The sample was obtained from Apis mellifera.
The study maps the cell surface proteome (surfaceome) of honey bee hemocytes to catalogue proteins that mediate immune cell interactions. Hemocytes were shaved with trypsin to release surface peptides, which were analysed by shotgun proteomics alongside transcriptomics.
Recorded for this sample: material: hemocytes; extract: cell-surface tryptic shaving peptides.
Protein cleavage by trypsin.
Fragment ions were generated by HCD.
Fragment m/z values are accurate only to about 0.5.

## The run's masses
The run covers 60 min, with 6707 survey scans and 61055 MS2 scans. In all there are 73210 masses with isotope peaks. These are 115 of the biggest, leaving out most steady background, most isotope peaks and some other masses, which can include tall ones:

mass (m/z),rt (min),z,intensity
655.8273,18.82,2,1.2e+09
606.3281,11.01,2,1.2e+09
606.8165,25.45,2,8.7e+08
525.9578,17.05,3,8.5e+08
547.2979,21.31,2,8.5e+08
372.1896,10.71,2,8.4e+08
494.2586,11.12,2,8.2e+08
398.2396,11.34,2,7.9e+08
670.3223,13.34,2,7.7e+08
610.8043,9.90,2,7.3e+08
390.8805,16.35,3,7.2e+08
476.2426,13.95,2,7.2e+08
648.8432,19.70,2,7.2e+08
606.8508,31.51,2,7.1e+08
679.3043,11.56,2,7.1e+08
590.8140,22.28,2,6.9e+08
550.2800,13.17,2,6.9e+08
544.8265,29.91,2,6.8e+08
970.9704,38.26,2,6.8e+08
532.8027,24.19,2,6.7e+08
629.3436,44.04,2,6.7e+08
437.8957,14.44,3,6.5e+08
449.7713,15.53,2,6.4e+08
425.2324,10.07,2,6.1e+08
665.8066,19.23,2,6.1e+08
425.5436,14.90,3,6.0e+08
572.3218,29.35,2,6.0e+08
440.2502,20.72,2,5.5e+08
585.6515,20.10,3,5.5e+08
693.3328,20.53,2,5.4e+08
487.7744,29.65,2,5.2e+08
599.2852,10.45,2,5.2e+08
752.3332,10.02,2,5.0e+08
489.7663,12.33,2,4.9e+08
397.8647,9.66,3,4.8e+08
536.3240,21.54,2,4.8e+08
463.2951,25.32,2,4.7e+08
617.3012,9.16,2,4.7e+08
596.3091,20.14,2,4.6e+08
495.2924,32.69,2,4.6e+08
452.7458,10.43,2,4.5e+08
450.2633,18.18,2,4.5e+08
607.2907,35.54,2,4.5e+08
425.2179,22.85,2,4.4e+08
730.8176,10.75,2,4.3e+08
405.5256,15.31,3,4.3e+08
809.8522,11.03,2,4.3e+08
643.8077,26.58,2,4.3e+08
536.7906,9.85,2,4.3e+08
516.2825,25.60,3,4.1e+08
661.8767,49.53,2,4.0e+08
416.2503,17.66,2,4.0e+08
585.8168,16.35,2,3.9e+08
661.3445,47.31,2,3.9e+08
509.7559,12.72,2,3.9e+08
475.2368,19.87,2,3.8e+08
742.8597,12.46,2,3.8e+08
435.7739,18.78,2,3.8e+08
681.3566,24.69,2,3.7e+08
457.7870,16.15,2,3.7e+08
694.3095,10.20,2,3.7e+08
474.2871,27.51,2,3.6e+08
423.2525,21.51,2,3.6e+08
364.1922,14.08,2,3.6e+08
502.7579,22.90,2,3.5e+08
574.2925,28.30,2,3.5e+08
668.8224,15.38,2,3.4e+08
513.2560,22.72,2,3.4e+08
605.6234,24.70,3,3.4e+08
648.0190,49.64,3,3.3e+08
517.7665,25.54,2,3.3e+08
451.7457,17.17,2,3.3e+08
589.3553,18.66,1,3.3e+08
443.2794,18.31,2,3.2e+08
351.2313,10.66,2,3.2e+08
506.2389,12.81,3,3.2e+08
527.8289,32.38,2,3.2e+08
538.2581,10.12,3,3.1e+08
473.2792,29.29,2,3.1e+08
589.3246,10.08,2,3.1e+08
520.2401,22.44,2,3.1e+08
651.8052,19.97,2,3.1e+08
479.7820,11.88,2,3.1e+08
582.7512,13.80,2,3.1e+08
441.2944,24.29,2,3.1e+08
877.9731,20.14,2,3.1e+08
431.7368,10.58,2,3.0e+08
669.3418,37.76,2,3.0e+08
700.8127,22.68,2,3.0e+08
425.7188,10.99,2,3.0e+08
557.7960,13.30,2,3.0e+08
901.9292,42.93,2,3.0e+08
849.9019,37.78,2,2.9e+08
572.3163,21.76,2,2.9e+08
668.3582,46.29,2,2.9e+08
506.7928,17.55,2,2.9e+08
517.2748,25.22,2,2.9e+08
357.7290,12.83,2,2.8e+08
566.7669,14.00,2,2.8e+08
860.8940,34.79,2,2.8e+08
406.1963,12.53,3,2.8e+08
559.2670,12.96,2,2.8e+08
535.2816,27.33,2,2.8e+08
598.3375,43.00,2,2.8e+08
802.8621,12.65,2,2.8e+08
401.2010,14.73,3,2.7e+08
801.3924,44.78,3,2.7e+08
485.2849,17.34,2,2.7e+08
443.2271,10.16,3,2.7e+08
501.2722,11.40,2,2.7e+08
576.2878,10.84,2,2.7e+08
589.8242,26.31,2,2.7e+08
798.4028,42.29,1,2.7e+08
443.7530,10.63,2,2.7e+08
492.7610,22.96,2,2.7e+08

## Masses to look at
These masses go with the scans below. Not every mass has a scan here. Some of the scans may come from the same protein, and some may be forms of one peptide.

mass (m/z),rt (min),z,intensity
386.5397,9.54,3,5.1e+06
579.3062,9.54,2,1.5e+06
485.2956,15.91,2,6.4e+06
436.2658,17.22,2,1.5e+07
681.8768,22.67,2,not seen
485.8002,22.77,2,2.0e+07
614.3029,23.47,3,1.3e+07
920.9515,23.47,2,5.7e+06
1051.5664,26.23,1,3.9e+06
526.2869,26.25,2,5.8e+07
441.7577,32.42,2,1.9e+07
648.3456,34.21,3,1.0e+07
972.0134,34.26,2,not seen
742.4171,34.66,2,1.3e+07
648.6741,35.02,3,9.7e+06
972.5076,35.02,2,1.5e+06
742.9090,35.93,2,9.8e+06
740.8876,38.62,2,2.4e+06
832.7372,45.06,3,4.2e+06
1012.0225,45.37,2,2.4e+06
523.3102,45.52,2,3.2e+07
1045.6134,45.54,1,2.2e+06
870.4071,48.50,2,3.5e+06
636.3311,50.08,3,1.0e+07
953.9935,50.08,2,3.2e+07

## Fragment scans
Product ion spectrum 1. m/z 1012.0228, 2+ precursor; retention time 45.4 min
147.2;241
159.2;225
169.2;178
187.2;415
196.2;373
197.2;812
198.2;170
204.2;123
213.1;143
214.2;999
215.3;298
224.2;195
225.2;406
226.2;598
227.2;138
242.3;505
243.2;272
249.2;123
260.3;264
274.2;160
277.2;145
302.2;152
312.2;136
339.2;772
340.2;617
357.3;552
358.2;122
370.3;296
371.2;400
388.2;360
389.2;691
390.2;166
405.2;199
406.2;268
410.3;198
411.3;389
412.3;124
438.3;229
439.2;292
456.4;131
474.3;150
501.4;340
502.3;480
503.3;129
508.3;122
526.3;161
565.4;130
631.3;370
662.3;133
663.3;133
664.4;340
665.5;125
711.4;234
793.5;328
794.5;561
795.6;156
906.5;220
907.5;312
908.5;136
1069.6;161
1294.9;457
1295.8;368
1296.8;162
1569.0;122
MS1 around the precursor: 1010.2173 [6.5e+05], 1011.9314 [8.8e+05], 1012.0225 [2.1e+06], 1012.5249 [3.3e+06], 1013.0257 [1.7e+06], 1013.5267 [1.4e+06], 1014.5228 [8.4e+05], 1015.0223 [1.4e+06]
Identified fragments: 214.2 a2+, 339.2 b3-H2O+, 357.3 b3+, 242.3 b2+ or y2-H2O+, 1294.9 y10+, 225.2 b2-NH3+, 371.2 y3-NH3+, 1295.8 y10+ isotope, 388.2 y3+, 664.4 y5+, 501.4 y4+, 793.5 y6+, 370.3 y3-H2O+, 439.2 b4-NH3+, 260.3 y2+, 147.2 y1+, 711.4 b7-H2O+, 438.3 b4-H2O+, 906.5 y7+, 224.2 b2-H2O+, 1069.6 y8+, 526.3 b5-NH3+, 456.4 b4+, 665.5 y5+ isotope, 358.2 b3+ isotope
Likeliest peptide: QIDVSGEPQYIEYIQLK
Confidence in the match: 99%
Other possibilities: none close
Protein: GTP cyclohydrolase 1 (LOC552075, A0A7M7RCS3)

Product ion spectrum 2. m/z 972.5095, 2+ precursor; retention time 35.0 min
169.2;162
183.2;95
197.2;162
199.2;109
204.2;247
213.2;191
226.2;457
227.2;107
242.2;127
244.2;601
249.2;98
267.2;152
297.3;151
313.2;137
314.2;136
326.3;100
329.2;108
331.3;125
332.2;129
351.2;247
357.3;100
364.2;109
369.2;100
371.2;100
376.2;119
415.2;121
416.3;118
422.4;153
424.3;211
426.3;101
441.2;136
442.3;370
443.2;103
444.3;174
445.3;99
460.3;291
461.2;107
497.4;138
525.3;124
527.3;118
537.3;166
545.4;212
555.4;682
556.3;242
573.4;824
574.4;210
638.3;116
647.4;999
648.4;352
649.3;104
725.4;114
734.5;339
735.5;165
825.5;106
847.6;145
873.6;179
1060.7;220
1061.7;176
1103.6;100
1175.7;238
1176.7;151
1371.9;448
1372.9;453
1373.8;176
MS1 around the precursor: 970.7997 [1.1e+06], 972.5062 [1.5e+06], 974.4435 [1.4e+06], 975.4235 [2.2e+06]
Identified fragments: 647.4 y7+, 573.4 b5+, 555.4 b5-H2O+, 1372.9 y15+ isotope, 1371.9 y15+, 442.3 b4-H2O+, 648.4 y7+ isotope, 734.5 y8+, 460.3 b4+, 204.2 y2+, 351.2 y3+, 1175.7 y13+, 1060.7 y12+, 545.4 a5+, 574.4 b5+ isotope, 1061.7 y12+ isotope, 735.5 y8+ isotope, 422.4 y4+, 1176.7 y13+ isotope, 847.6 y9+, 332.2 b3+, 199.2 b2-H2O+, 461.2 b4+ isotope
Likeliest peptide: ESDKIPVN[+0.9840]GGVLSPGAAFGK
Confidence in the match: 90%
Other possibilities: none close
Protein: GTP cyclohydrolase 1 (LOC552075, A0A7M7RCS3)

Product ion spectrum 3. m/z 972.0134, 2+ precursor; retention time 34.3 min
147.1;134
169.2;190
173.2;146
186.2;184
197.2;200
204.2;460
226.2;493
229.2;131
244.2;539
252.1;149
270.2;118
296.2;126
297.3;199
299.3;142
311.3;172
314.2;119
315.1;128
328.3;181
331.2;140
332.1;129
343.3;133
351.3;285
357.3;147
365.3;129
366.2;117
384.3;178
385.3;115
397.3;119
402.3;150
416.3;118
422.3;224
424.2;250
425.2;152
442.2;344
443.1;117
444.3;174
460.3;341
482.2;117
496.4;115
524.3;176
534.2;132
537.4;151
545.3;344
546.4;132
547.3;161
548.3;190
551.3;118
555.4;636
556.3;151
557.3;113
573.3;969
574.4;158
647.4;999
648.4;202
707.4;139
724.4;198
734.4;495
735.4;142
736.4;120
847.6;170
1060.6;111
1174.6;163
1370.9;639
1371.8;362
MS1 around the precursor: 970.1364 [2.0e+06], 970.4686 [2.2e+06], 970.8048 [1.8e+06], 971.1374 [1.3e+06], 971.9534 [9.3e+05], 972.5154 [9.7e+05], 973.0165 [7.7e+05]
Compared with scan 2, the neutral mass is about 0.99 Da lighter. Recurring here: that scan's b5+, y2+, y3+, y4+, y7+, y8+, y9+ and y12+.
Identified fragments: 647.4 y7+, 573.3 b5+, 1370.9 y15+, 555.4 b5-H2O+, 734.4 y8+, 204.2 y2+, 1371.8 y15+ isotope, 545.3 a5+, 442.2 b4-H2O+, 460.3 b4+, 351.3 y3+, 422.3 y4+, 648.4 y7+ isotope, 186.2 y2-H2O+, 847.6 y9+, 1174.6 y13+, 574.4 b5+ isotope, 735.4 y8+ isotope, 147.1 y1+, 314.2 b3-H2O+, 1060.6 y12+
Likeliest peptide: ESDKIPVNGGVLSPGAAFGK
Confidence in the match: 99%
Other possibilities: none close
Protein: GTP cyclohydrolase 1 (LOC552075, A0A7M7RCS3)

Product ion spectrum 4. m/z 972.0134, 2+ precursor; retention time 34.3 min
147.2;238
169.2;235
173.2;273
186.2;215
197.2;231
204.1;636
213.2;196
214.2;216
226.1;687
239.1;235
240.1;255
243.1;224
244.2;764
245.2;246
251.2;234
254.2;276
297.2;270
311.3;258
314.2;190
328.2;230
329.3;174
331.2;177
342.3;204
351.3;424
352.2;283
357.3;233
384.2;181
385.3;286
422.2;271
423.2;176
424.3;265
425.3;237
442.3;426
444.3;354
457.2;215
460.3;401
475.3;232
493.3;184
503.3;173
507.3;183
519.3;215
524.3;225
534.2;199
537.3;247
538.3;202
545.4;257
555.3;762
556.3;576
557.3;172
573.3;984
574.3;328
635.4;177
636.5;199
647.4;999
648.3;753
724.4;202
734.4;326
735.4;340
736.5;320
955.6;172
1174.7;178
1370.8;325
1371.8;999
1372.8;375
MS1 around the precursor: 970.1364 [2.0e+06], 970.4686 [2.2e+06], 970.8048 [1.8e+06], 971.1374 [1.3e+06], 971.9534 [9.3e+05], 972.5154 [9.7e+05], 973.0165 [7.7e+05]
Same precursor as scan 3 and at about the same time. Shared peaks include that scan's y1+, y2+, y3+, y4+, y7+, y8+, y13+ and y15+.
Identified fragments: 647.4 y7+, 573.3 b5+, 555.3 b5-H2O+, 204.1 y2+, 442.3 b4-H2O+, 351.3 y3+, 460.3 b4+, 574.3 b5+ isotope, 734.4 y8+, 1370.8 y15+, 422.2 y4+, 545.4 a5+, 147.2 y1+, 475.3 y5-H2O+, 186.2 y2-H2O+, 314.2 b3-H2O+, 493.3 y5+, 1174.7 y13+
Likeliest peptide: ESDKIPVNGGVLSPGAAFGK
Confidence in the match: 99%
Other possibilities: none close
Protein: GTP cyclohydrolase 1 (LOC552075, A0A7M7RCS3)

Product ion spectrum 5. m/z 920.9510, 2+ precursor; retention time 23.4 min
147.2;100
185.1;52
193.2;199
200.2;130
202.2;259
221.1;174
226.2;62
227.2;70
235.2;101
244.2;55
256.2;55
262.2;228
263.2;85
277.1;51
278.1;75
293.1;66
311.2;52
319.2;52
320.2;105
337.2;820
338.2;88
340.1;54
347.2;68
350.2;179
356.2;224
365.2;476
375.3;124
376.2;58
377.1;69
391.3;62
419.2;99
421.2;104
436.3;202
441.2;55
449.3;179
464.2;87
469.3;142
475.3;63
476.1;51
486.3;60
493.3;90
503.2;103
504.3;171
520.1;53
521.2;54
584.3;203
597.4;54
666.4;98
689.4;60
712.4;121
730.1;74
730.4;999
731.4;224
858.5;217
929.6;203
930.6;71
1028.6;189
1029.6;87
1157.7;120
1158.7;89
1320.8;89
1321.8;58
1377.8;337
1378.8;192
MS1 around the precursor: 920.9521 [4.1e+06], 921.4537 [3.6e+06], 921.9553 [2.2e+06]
Identified fragments: 730.4 y6+, 337.2 a4+, 365.2 b4+, 1377.8 y12+, 202.2 b3+, 262.2 y2+, 731.4 y6+ isotope, 858.5 y7+, 929.6 y8+, 436.3 a5+, 1378.8 y12+ isotope, 1028.6 y9+, 504.3 y4+, 375.3 y3+, 712.4 y6-H2O+, 1157.7 y10+, 503.2 b6-H2O+, 147.2 y1+, 666.4 b7-H2O+, 493.3 a6+, 1320.8 y11+, 1158.7 y10+ isotope, 464.2 b5+, 1029.6 y9+ isotope, 730.1 y13-H2O++, 930.6 y8+ isotope, 347.2 b4-H2O+, 486.3 y4-H2O+, 689.4 y12++, 1321.8 y11+ isotope, 244.2 y2-H2O+, 521.2 b6+, 185.1 b3-NH3+
Likeliest peptide: SGGYVGYEVAKPEELDK
Confidence in the match: 99%
Other possibilities: none close
Protein: GTP cyclohydrolase 1 (LOC552075, A0A7M7RCS3)

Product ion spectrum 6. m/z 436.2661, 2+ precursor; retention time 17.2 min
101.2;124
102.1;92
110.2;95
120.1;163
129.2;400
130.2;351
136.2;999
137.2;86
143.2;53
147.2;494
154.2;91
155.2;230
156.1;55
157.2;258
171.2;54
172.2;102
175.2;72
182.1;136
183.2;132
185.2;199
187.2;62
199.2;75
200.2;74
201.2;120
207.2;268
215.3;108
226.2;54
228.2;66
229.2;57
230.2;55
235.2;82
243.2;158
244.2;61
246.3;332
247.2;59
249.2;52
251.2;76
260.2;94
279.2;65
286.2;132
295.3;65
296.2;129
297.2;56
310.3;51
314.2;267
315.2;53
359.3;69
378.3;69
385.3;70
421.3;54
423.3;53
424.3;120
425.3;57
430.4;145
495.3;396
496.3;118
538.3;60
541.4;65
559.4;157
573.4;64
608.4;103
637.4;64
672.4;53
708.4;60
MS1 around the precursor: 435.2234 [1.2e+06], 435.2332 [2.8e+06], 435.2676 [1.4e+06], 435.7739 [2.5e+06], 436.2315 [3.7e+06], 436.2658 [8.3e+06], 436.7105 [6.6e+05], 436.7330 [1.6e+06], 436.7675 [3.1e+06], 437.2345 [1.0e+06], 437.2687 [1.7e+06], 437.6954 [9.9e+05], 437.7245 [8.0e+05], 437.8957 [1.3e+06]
Identified fragments: 147.2 y1+, 129.2 y1-H2O+, 495.3 b5-H2O+, 246.3 y2+, 559.4 y5+, 430.4 y4+, 182.1 b2-H2O+, 296.2 b3-NH3+, 101.2 a1+, 424.3 b4-H2O+, 608.4 b6-H2O+, 172.2 a2+, 359.3 y3+, 228.2 y2-H2O+, 295.3 b3-H2O+, 541.4 y5-H2O+, 708.4 b7-NH3+, 672.4 y6+
Likeliest peptide: QALEAIVK
Confidence in the match: 99%
Other possibilities: none close
Protein: GTP cyclohydrolase 1 (LOC552075, A0A7M7RCS3)

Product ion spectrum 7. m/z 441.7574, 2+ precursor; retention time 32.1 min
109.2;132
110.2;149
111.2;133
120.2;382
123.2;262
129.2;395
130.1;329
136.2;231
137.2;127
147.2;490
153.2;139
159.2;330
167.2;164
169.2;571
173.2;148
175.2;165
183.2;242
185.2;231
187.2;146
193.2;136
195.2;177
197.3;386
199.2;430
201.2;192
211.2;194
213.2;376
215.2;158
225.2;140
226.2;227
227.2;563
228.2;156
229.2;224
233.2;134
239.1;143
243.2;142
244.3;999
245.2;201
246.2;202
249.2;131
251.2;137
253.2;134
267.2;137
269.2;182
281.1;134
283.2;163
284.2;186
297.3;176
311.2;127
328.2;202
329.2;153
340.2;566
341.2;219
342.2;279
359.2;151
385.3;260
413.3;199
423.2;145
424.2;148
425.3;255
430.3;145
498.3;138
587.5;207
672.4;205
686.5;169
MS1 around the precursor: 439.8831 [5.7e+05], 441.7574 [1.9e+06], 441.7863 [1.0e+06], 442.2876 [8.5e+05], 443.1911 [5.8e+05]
Identified fragments: 244.3 y2+, 340.2 b3+, 147.2 y1+, 129.2 y1-H2O+, 159.2 W immonium, 183.2 a2+, 226.2 y2-H2O+, 672.4 y5+, 211.2 b2+, 430.3 y3+, 193.2 b2-H2O+
Likeliest peptide: LPELWPK
Confidence in the match: 99%
Other possibilities: none close
Protein: GTP cyclohydrolase 1 (LOC552075, A0A7M7RCS3)

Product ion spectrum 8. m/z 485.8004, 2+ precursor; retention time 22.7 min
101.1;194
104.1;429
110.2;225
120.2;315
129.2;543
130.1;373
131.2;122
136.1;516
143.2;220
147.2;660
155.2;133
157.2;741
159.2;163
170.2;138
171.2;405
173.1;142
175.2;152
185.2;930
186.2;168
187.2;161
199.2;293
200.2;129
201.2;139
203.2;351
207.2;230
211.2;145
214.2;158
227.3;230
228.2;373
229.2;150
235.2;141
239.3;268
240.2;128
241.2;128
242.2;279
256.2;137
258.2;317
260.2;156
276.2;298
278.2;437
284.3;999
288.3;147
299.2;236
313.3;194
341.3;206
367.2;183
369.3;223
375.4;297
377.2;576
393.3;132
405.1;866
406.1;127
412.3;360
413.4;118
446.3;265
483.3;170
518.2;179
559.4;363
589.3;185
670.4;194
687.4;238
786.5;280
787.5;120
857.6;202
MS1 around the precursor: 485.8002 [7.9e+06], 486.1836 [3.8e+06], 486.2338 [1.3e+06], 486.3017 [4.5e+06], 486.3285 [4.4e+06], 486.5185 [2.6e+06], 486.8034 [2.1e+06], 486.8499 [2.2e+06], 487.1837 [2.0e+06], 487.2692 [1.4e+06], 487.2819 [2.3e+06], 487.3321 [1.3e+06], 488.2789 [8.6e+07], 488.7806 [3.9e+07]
Identified fragments: 284.3 b3+, 185.2 b2+, 157.2 a2+, 147.2 y1+, 129.2 y1-H2O+, 559.4 y5+, 412.3 b4+, 276.2 y2+, 375.4 y3+, 786.5 y7+, 446.3 y4+, 687.4 y6+, 857.6 y8+, 670.4 y6-NH3+, 787.5 y7+ isotope, 413.4 b4+ isotope
Likeliest peptide: IAVQLAVEK
Confidence in the match: 99%
Other possibilities: none close
Protein: GTP cyclohydrolase 1 (LOC552075, A0A7M7RCS3)

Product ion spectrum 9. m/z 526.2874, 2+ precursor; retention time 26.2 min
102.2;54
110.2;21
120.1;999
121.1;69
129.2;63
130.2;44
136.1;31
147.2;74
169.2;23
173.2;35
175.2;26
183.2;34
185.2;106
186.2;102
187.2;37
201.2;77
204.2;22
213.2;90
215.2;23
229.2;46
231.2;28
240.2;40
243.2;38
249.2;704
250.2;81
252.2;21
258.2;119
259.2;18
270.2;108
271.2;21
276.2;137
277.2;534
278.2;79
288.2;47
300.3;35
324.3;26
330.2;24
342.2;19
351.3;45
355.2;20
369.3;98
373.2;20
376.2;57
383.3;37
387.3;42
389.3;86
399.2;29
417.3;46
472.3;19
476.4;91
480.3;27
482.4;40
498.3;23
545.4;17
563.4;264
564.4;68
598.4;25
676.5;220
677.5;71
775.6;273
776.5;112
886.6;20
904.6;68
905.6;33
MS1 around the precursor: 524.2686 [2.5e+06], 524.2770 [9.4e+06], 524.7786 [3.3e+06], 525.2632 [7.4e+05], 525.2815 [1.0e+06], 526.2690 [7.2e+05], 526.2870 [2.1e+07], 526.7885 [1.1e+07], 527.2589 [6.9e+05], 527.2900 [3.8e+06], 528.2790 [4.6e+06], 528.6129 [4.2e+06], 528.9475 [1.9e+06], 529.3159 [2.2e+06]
Identified fragments: 249.2 a2+, 277.2 b2+, 775.6 y7+, 563.4 y5+, 676.5 y6+, 276.2 y2+, 258.2 y2-H2O+, 776.5 b7+, 476.4 y4+, 389.3 y3+, 147.2 y1+, 677.5 y6+ isotope, 564.4 y5+ isotope, 904.6 y8+, 129.2 y1-H2O+, 376.2 b3+, 886.6 y8-H2O+, 545.4 y5-H2O+
Likeliest peptide: FEVISSIEK
Confidence in the match: 99%
Other possibilities: none close
Protein: GTP cyclohydrolase 1 (LOC552075, A0A7M7RCS3)

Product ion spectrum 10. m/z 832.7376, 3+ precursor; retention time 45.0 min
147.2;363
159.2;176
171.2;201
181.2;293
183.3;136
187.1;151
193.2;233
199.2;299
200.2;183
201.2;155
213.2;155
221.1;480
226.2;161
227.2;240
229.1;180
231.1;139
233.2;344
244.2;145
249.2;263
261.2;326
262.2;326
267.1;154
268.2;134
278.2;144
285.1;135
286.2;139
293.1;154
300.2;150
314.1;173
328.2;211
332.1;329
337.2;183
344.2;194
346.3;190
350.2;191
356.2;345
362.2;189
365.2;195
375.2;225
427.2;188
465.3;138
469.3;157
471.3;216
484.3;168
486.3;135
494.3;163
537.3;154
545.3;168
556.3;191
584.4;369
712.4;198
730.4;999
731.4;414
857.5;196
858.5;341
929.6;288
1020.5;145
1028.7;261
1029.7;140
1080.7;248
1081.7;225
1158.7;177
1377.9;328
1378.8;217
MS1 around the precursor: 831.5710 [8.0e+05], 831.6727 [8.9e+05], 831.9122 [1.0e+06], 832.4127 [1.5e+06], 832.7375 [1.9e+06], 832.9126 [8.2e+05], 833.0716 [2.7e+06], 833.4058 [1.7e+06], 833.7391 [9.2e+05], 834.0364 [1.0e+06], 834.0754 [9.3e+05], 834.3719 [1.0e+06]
Compared with scan 5, this peptide measures about 655.30 Da heavier. Shared peaks include that scan's y1+, y2+, y3+, y6+, y7+, y8+, y9+ and y12+. Shifted by that mass: that scan's b3+ to 857.5 (b8+ here), b4+ to 1020.5 (b9+ here).
Identified fragments: 730.4 y6+, 731.4 y6+ isotope, 147.2 y1+, 233.2 a2+, 858.5 y7+, 1377.9 y12+, 261.2 b2+, 262.2 y2+, 929.6 y8+, 1028.7 y9+, 375.2 y3+, 1378.8 y12+ isotope, 712.4 y6-H2O+ or y19+++, 857.5 b8+, 344.2 b3-H2O+, 362.2 b3+, 1020.5 b9+, 1029.7 y9+ isotope
Likeliest peptide: YPTFFSGGYVGYEVAKPEELDK
Confidence in the match: 99%
Other possibilities: none close
Protein: GTP cyclohydrolase 1 (LOC552075, A0A7M7RCS3)

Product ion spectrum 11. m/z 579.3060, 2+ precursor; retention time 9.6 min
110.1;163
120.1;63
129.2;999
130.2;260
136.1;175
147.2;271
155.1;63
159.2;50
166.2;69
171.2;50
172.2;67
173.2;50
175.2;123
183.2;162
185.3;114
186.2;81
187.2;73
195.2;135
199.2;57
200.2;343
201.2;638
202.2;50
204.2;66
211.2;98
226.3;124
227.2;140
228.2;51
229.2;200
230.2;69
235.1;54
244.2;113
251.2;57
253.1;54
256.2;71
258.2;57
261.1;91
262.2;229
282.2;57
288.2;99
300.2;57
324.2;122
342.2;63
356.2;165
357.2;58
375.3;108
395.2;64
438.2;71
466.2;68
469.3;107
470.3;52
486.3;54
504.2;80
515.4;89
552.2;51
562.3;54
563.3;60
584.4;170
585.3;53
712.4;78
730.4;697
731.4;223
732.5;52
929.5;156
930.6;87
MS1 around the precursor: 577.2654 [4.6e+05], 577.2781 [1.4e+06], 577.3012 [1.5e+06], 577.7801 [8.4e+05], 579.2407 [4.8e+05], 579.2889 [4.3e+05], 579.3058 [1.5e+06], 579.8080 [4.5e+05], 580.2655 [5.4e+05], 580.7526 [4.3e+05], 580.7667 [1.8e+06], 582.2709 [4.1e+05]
Relative to scan 5, the neutral mass is about 683.29 Da lighter. Recurring here: scan 5's y1+, y2+, y3+, y4+, y6+ and y8+.
Identified fragments: 129.2 y1-H2O+, 730.4 y6+, 201.2 a2+, 147.2 y1+, 262.2 y2+, 731.4 y6+ isotope, 229.2 b2+, 929.5 y8+, 244.2 y2-H2O+, 375.3 y3+, 211.2 b2-H2O+, 930.6 y8+ isotope, 504.2 y4+, 712.4 y6-H2O+, 300.2 b3+, 282.2 b3-H2O+, 486.3 y4-H2O+
Likeliest peptide: EVAKPEELDK
Confidence in the match: 99%
Other possibilities: none close
Protein: GTP cyclohydrolase 1 (LOC552075, A0A7M7RCS3)

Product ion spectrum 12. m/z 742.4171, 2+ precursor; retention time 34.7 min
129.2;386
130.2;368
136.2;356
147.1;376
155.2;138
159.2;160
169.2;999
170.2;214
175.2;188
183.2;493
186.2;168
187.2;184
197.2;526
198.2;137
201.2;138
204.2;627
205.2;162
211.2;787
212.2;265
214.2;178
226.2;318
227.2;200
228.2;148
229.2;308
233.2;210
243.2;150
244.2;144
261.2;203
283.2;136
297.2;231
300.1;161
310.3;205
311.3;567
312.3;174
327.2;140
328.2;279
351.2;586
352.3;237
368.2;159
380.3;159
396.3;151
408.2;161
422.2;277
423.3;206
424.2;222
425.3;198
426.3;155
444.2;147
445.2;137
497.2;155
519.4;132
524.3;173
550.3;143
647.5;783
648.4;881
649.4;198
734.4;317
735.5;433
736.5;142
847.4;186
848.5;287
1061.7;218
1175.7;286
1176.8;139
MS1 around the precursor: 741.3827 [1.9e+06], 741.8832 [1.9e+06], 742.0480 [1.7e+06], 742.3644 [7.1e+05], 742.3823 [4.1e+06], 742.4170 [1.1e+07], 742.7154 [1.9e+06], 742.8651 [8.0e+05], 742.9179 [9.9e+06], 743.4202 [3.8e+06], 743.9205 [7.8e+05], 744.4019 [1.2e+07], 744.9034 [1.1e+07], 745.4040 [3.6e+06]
Relative to scan 3, this peptide measures about 459.19 Da lighter. Shared peaks include that scan's y1+, y2+, y3+, y4+, y7+, y8+ and y9+.
Identified fragments: 211.2 b2+, 647.5 y7+, 204.2 y2+, 351.2 y3+, 183.2 a2+, 129.2 y1-H2O+, 147.1 y1+, 734.4 y8+, 422.2 y4+, 424.2 b4+, 310.3 b3+, 847.4 y9+, 186.2 y2-H2O+, 396.3 a4+, 550.3 y6+
Likeliest peptide: IPVNGGVLSPGAAFGK
Confidence in the match: 99%
Other possibilities: none close
Protein: GTP cyclohydrolase 1 (LOC552075, A0A7M7RCS3)

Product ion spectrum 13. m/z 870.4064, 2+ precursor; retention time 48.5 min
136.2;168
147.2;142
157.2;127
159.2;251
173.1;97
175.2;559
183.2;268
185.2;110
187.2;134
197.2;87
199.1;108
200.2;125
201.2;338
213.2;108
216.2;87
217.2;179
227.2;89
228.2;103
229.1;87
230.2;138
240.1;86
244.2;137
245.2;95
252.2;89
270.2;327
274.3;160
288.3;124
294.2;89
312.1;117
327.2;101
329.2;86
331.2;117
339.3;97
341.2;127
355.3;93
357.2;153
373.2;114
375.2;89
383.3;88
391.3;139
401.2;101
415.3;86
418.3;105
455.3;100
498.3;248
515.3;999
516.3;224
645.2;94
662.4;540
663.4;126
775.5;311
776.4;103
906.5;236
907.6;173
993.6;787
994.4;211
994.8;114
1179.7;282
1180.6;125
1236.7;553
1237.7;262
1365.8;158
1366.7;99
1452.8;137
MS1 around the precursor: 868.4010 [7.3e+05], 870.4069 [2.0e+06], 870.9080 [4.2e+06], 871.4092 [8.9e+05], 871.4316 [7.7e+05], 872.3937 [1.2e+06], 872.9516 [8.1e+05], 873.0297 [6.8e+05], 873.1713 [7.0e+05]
Identified fragments: 515.3 y5+, 993.6 y9+, 175.2 y1+ or b2+, 1236.7 y11+, 662.4 y6+, 270.2 b3-H2O+, 775.5 y7+, 1179.7 y10+, 1237.7 y11+ isotope, 159.2 W immonium, 498.3 y5-NH3+, 906.5 y8+, 516.3 y5+ isotope, 994.4 y9+ isotope, 907.6 y8+ isotope, 1365.8 y12+, 357.2 b4-H2O+, 147.2 a2+, 1452.8 y13+, 157.2 y1-H2O+ or b2-H2O+, 663.4 y6+ isotope, 1180.6 y10+ isotope, 288.3 b3+, 418.3 y4+, 776.4 y7+ isotope, 401.2 y4-NH3+, 1366.7 y12+ isotope, 375.2 b4+
Likeliest peptide: SSLSEGWSMIFPGADR
Confidence in the match: 99%
Other possibilities: none close
Protein: GTP cyclohydrolase 1 (LOC552075, A0A7M7RCS3)

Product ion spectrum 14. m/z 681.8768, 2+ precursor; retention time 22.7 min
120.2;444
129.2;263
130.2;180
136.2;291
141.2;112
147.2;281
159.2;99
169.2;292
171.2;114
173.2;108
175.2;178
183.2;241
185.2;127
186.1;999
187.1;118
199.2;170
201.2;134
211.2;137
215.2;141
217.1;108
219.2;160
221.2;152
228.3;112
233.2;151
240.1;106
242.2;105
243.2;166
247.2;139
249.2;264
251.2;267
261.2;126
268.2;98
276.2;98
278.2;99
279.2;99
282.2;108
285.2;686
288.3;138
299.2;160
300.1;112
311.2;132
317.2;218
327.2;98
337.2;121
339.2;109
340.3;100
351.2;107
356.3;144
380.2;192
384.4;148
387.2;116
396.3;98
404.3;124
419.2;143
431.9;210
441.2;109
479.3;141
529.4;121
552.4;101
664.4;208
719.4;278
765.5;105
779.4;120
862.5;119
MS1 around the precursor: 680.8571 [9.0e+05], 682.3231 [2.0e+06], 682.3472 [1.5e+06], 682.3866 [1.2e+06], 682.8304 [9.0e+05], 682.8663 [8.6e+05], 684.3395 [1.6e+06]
Identified fragments: none
Likeliest peptide: unknown

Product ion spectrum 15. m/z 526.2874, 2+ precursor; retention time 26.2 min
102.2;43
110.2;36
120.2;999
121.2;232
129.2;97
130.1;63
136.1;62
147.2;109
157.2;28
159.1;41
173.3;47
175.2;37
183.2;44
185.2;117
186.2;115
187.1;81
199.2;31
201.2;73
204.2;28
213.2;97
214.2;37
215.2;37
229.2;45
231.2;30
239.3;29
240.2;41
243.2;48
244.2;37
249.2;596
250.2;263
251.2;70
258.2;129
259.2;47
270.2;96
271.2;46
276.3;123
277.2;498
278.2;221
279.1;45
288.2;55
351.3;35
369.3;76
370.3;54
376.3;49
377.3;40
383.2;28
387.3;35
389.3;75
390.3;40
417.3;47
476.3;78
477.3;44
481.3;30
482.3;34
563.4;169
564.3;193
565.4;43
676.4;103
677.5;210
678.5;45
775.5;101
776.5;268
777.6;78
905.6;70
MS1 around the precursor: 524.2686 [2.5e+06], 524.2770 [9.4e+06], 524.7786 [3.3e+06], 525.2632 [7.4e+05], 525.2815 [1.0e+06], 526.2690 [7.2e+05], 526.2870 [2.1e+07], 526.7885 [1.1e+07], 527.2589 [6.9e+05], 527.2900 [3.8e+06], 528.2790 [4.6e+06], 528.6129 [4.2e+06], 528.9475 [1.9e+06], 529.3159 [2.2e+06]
The same precursor as scan 9 and at about the same time. Recurring here: scan 9's b7+, y1+, y2+, y3+, y4+, y5+, y6+ and y7+.
Identified fragments: 249.2 a2+, 277.2 b2+, 776.5 b7+, 563.4 y5+, 258.2 y2-H2O+, 276.3 y2+, 147.2 y1+, 676.4 y6+, 775.5 y7+, 129.2 y1-H2O+, 476.3 y4+, 777.6 b7+ isotope, 389.3 y3+, 905.6 b8+, 376.3 b3+
Likeliest peptide: FEVISSIEK
Confidence in the match: 99%
Other possibilities: none close
Protein: GTP cyclohydrolase 1 (LOC552075, A0A7M7RCS3)

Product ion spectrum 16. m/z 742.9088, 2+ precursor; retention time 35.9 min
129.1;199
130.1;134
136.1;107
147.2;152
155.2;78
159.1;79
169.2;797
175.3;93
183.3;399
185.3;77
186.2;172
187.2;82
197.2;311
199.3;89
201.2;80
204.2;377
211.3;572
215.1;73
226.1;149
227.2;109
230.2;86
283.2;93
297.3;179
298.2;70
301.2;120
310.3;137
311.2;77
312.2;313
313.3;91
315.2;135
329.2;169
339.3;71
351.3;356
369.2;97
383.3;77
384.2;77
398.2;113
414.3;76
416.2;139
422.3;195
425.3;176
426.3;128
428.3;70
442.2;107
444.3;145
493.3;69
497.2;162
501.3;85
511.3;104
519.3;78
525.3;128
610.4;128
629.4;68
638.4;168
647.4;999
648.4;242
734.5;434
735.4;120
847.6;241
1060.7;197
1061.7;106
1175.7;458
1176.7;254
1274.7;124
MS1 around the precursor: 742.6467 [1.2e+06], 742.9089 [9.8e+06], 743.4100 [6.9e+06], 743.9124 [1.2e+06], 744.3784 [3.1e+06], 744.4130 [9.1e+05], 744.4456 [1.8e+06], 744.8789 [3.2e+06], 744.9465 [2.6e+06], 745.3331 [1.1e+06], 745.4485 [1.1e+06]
Compared with scan 12, the neutral mass is about 0.98 Da heavier. Shared peaks include that scan's b3+, y1+, y2+, y3+, y4+, y7+, y8+ and y9+.
Identified fragments: 647.4 y7+, 211.3 b2+, 1175.7 y13+, 734.5 y8+, 183.3 a2+, 204.2 y2+, 351.3 y3+, 1176.7 y13+ isotope, 648.4 y7+ isotope, 847.6 y9+, 129.1 y1-H2O+, 1060.7 y12+, 422.3 y4+, 425.3 b4+, 186.2 y2-H2O+, 638.4 b7+, 147.2 y1+, 310.3 b3+, 610.4 a7+, 1274.7 y14+, 735.4 y8+ isotope, 1061.7 y12+ isotope, 511.3 a6+, 493.3 y5+, 629.4 y7-H2O+
Likeliest peptide: IPVN[+0.9840]GGVLSPGAAFGK
Confidence in the match: 99%
Other possibilities: none close
Protein: GTP cyclohydrolase 1 (LOC552075, A0A7M7RCS3)

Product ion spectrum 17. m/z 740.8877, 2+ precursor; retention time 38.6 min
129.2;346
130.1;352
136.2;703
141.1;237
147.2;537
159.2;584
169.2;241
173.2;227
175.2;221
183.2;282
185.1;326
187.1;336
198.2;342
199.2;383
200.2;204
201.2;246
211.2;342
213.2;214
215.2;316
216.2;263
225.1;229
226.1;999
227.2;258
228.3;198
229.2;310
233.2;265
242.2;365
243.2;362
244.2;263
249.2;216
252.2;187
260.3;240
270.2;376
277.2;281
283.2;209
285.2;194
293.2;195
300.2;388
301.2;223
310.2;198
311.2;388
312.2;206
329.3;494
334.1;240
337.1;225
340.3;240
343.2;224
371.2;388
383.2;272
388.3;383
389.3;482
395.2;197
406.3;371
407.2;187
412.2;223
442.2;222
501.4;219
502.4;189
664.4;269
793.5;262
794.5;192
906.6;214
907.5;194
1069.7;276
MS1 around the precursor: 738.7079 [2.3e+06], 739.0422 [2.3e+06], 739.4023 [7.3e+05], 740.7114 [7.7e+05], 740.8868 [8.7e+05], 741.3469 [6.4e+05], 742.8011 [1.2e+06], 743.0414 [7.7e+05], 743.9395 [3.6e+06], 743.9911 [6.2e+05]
Compared with scan 1, this peptide measures about 542.27 Da lighter. Recurring here: that scan's y1+, y2+, y3+, y4+, y5+, y6+, y7+ and y8+.
Identified fragments: 136.2 Y immonium, 159.2 a2+, 147.2 y1+, 388.3 y3+, 242.2 y2-H2O+, 129.2 y1-H2O+, 187.1 b2+, 1069.7 y8+, 664.4 y5+, 793.5 y6+, 169.2 b2-H2O+, 260.3 y2+, 412.2 b4+, 501.4 y4+, 906.6 y7+, 395.2 b4-NH3+
Likeliest peptide: GEPQYIEYIQLK
Confidence in the match: 99%
Other possibilities: none close
Protein: GTP cyclohydrolase 1 (LOC552075, A0A7M7RCS3)

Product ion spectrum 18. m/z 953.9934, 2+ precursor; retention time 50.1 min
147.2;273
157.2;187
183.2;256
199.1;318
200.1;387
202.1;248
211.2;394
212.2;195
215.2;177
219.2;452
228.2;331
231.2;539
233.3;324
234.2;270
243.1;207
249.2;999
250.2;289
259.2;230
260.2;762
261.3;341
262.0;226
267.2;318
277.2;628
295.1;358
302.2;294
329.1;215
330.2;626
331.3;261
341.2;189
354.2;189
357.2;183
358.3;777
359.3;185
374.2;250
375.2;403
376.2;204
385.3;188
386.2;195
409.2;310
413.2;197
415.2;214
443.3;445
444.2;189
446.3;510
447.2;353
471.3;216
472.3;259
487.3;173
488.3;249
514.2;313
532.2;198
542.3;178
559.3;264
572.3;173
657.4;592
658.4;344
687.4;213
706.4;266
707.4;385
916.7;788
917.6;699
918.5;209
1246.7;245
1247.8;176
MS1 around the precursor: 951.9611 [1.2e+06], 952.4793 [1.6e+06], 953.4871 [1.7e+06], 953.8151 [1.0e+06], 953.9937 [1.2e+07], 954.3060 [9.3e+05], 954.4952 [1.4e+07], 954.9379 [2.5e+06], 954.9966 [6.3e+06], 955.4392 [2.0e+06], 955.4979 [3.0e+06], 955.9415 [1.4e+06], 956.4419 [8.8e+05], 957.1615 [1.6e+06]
Identified fragments: 249.2 a2+, 916.7 y8+, 358.3 y3-NH3+, 260.2 y2+, 277.2 b2+, 330.2 b3-H2O+, 446.3 y4+, 375.2 y3+, 147.2 y1+, 706.4 y6+, 559.3 y5+, 259.2 b2-H2O+, 243.1 y2-NH3+, 532.2 b5-NH3+, 359.3 y3-NH3+ isotope, 357.2 y3-H2O+, 542.3 y5-NH3+
Likeliest peptide: EFASNIDDVPIFIADLK
Confidence in the match: 99%
Other possibilities: none close
Protein: GTP cyclohydrolase 1 (LOC552075, A0A7M7RCS3)

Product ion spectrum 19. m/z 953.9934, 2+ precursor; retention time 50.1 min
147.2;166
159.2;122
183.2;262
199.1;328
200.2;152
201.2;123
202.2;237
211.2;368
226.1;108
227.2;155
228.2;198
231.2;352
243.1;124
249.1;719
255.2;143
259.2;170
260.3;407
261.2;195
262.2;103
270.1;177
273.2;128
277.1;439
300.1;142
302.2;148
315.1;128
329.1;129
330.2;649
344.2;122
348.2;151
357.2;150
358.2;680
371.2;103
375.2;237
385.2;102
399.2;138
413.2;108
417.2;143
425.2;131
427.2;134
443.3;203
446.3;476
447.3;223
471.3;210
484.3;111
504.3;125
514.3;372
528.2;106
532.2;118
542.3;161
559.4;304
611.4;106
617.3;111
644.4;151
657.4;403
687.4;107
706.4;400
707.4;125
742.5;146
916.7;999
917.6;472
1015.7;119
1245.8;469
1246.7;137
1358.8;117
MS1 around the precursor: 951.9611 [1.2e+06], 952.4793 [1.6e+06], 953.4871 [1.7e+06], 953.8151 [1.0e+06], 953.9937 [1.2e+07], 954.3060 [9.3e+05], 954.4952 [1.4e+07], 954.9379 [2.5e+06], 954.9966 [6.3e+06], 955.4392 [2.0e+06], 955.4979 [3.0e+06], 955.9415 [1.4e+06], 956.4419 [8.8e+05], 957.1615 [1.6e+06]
The same precursor as scan 18 and at about the same time. The peaks in common include scan 18's b2+, y1+, y2+, y3+, y4+, y5+, y6+ and y8+.
Identified fragments: 916.7 y8+, 249.1 a2+, 358.2 y3-NH3+, 330.2 b3-H2O+, 446.3 y4+, 917.6 y8+ isotope, 1245.8 y11+, 277.1 b2+, 260.3 y2+, 706.4 y6+, 559.4 y5+, 375.2 y3+, 259.2 b2-H2O+, 147.2 y1+, 542.3 y5-NH3+, 348.2 b3+, 644.4 b6-H2O+, 357.2 y3-H2O+, 417.2 b4-H2O+, 1246.7 y11+ isotope, 707.4 y6+ isotope, 243.1 y2-NH3+, 1015.7 y9+, 532.2 b5-NH3+, 1358.8 y12+
Likeliest peptide: EFASNIDDVPIFIADLK
Confidence in the match: 99%
Other possibilities: none close
Protein: GTP cyclohydrolase 1 (LOC552075, A0A7M7RCS3)

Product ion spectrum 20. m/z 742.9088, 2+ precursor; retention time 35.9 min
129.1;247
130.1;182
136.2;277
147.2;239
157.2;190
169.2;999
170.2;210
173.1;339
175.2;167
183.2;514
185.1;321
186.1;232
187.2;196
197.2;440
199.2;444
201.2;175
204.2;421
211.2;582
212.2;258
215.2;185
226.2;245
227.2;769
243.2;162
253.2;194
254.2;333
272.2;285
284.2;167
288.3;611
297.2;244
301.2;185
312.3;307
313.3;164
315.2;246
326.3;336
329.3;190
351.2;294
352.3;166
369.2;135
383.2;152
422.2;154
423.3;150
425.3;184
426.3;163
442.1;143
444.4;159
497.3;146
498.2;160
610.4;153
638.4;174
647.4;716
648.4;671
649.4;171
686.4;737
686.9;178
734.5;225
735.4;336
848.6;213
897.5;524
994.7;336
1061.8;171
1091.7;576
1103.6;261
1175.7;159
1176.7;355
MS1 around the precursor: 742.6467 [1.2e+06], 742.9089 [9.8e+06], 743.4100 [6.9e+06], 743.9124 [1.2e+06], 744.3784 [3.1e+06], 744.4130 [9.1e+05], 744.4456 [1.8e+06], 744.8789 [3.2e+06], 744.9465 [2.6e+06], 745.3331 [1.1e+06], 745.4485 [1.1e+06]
The same precursor as scan 16 and at about the same time. The peaks in common include scan 16's b4+, b7+, y1+, y2+, y3+, y4+, y7+ and y13+.
Identified fragments: 686.4 y15++, 647.4 y7+, 211.2 b2+, 183.2 a2+, 204.2 y2+, 351.2 y3+, 129.1 y1-H2O+, 147.2 y1+, 425.3 b4+, 638.4 b7+, 1175.7 y13+, 422.2 y4+, 610.4 a7+
Likeliest peptide: IPVN[+0.9840]GGVLSPGAAFGK
Confidence in the match: 85%
Other possibilities: none close
Protein: GTP cyclohydrolase 1 (LOC552075, A0A7M7RCS3)

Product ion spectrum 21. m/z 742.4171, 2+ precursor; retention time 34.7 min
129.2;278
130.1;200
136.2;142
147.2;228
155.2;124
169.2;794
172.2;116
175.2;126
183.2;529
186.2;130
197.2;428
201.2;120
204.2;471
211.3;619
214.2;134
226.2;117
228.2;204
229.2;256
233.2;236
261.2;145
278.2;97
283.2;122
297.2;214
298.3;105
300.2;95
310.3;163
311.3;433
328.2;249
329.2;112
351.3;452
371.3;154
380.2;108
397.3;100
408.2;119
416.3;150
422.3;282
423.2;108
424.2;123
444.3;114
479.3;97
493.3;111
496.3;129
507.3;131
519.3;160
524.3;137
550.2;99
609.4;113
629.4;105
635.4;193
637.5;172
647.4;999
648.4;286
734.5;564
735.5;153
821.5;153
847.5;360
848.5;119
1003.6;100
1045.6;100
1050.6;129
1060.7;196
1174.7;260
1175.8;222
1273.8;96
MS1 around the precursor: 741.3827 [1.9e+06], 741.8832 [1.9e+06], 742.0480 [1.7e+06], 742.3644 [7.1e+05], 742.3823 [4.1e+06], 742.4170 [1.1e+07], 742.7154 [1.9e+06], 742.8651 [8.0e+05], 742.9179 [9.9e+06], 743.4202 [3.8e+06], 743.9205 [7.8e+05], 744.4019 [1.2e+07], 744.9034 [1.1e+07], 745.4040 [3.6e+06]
The same precursor as scan 12 and at about the same time. The peaks in common include that scan's y1+, y2+, y3+, y4+, y6+, y7+, y8+ and y9+.
Identified fragments: 647.4 y7+, 211.3 b2+, 734.5 y8+, 183.2 a2+, 204.2 y2+, 351.3 y3+, 847.5 y9+, 648.4 y7+ isotope, 422.3 y4+, 129.2 y1-H2O+, 1174.7 y13+, 147.2 y1+, 1175.8 y13+ isotope, 1060.7 y12+, 637.5 b7+, 310.3 b3+, 735.5 y8+ isotope, 186.2 y2-H2O+, 424.2 b4+, 848.5 y9+ isotope, 609.4 a7+, 493.3 y5+, 423.2 y4+ isotope, 629.4 y7-H2O+, 1045.6 b12-NH3+, 1003.6 y11+, 550.2 y6+, 1273.8 y14+
Likeliest peptide: IPVNGGVLSPGAAFGK
Confidence in the match: 99%
Other possibilities: none close
Protein: GTP cyclohydrolase 1 (LOC552075, A0A7M7RCS3)

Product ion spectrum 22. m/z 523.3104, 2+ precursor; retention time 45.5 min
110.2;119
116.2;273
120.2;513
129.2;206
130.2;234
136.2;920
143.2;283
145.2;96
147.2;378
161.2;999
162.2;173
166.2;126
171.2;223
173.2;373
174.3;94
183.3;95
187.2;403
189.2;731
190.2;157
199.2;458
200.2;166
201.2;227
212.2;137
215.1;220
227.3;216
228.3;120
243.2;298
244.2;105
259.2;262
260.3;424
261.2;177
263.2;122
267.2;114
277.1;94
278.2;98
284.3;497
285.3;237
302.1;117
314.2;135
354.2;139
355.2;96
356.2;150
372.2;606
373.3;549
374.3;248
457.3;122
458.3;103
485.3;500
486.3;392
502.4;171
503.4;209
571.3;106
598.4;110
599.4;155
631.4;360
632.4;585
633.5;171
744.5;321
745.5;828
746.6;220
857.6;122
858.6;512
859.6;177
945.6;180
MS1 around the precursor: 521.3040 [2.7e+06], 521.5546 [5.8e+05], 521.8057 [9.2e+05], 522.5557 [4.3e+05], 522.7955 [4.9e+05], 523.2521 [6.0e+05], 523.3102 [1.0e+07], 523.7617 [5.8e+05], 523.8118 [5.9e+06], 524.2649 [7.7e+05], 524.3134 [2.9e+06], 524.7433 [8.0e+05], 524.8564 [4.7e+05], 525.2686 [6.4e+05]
Identified fragments: 161.2 a2+, 189.2 b2+, 284.3 b3-H2O+, 260.3 y2+, 147.2 y1+, 631.4 y5+, 744.5 y6+, 171.2 b2-H2O+, 129.2 y1-H2O+, 502.4 y4+, 857.6 y7+, 302.1 b3+
Likeliest peptide: TSLIEELIK
Confidence in the match: 99%
Other possibilities: none close
Protein: GTP cyclohydrolase 1 (LOC552075, A0A7M7RCS3)

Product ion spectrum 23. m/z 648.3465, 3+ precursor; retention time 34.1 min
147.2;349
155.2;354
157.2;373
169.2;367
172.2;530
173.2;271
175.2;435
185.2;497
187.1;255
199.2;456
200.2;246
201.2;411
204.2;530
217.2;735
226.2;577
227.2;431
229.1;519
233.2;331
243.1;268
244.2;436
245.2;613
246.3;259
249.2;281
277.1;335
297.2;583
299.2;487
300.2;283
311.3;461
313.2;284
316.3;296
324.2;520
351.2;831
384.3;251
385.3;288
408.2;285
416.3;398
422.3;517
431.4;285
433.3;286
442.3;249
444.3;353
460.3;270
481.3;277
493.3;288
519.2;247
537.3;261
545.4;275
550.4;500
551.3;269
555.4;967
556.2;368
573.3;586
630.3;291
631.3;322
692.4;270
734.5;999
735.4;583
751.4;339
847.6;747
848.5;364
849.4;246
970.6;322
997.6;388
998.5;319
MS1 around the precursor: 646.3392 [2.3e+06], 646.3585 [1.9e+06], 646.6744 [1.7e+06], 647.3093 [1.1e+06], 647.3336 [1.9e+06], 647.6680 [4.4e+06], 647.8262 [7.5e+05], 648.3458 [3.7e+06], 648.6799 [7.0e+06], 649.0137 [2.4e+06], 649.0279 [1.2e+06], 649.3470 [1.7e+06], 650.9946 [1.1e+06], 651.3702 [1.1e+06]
Same neutral mass as scan 3, at another charge and at about the same time. Recurring here: that scan's b4+, b5+, y1+, y2+, y3+, y4+, y8+ and y9+.
Identified fragments: 734.5 y8+, 555.4 b5-H2O+, 351.2 y3+, 847.6 y9+, 217.2 b2+, 573.3 b5+, 735.4 y8+ isotope, 204.2 y2+, 422.3 y4+, 550.4 y6+, 997.6 b10+, 556.2 b5-H2O+ isotope, 848.5 y9+ isotope, 147.2 y1+, 751.4 b7-H2O+, 630.3 y7-NH3+, 385.3 b7++, 493.3 y5+, 545.4 a5+, 460.3 b4+, 187.1 y2-NH3+, 442.3 b4-H2O+ or b8++
Likeliest peptide: ESDKIPVNGGVLSPGAAFGK
Confidence in the match: 99%
Other possibilities: none close
Protein: GTP cyclohydrolase 1 (LOC552075, A0A7M7RCS3)

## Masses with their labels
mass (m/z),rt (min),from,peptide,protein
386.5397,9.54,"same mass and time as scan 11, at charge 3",EVAKPEELDK,GTP cyclohydrolase 1 (A0A7M7RCS3)
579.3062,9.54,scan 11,EVAKPEELDK,GTP cyclohydrolase 1 (A0A7M7RCS3)
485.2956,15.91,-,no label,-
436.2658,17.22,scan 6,QALEAIVK,GTP cyclohydrolase 1 (A0A7M7RCS3)
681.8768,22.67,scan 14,no label,-
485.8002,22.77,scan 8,IAVQLAVEK,GTP cyclohydrolase 1 (A0A7M7RCS3)
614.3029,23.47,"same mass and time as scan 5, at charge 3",SGGYVGYEVAKPEELDK,GTP cyclohydrolase 1 (A0A7M7RCS3)
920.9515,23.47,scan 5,SGGYVGYEVAKPEELDK,GTP cyclohydrolase 1 (A0A7M7RCS3)
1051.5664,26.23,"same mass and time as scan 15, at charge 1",FEVISSIEK,GTP cyclohydrolase 1 (A0A7M7RCS3)
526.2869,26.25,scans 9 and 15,FEVISSIEK,GTP cyclohydrolase 1 (A0A7M7RCS3)
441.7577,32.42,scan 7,LPELWPK,GTP cyclohydrolase 1 (A0A7M7RCS3)
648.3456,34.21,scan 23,ESDKIPVNGGVLSPGAAFGK,GTP cyclohydrolase 1 (A0A7M7RCS3)
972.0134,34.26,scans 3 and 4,ESDKIPVNGGVLSPGAAFGK,GTP cyclohydrolase 1 (A0A7M7RCS3)
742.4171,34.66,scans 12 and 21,IPVNGGVLSPGAAFGK,GTP cyclohydrolase 1 (A0A7M7RCS3)
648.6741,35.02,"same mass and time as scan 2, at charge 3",ESDKIPVN[+0.9840]GGVLSPGAAFGK,GTP cyclohydrolase 1 (A0A7M7RCS3)
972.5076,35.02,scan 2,ESDKIPVN[+0.9840]GGVLSPGAAFGK,GTP cyclohydrolase 1 (A0A7M7RCS3)
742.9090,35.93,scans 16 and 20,IPVN[+0.9840]GGVLSPGAAFGK,GTP cyclohydrolase 1 (A0A7M7RCS3)
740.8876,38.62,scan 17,GEPQYIEYIQLK,GTP cyclohydrolase 1 (A0A7M7RCS3)
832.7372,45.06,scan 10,YPTFFSGGYVGYEVAKPEELDK,GTP cyclohydrolase 1 (A0A7M7RCS3)
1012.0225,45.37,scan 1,QIDVSGEPQYIEYIQLK,GTP cyclohydrolase 1 (A0A7M7RCS3)
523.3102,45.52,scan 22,TSLIEELIK,GTP cyclohydrolase 1 (A0A7M7RCS3)
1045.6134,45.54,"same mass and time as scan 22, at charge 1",TSLIEELIK,GTP cyclohydrolase 1 (A0A7M7RCS3)
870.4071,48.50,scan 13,SSLSEGWSMIFPGADR,GTP cyclohydrolase 1 (A0A7M7RCS3)
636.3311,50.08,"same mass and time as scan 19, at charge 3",EFASNIDDVPIFIADLK,GTP cyclohydrolase 1 (A0A7M7RCS3)
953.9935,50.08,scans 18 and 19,EFASNIDDVPIFIADLK,GTP cyclohydrolase 1 (A0A7M7RCS3)

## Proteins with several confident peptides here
- Scans 1, 2, 3, 4, 5, 6, 7, 8, 9, 10, 11, 12, 13, 15, 16, 17, 18, 19, 20, 21, 22 and 23: 14 peptides of GTP cyclohydrolase 1 (LOC552075, A0A7M7RCS3). These scans cover residues 24-32, 44-68, 108-124, 211-217, 227-242, 301-322, 381-409 and 414-422 of its 694 residues.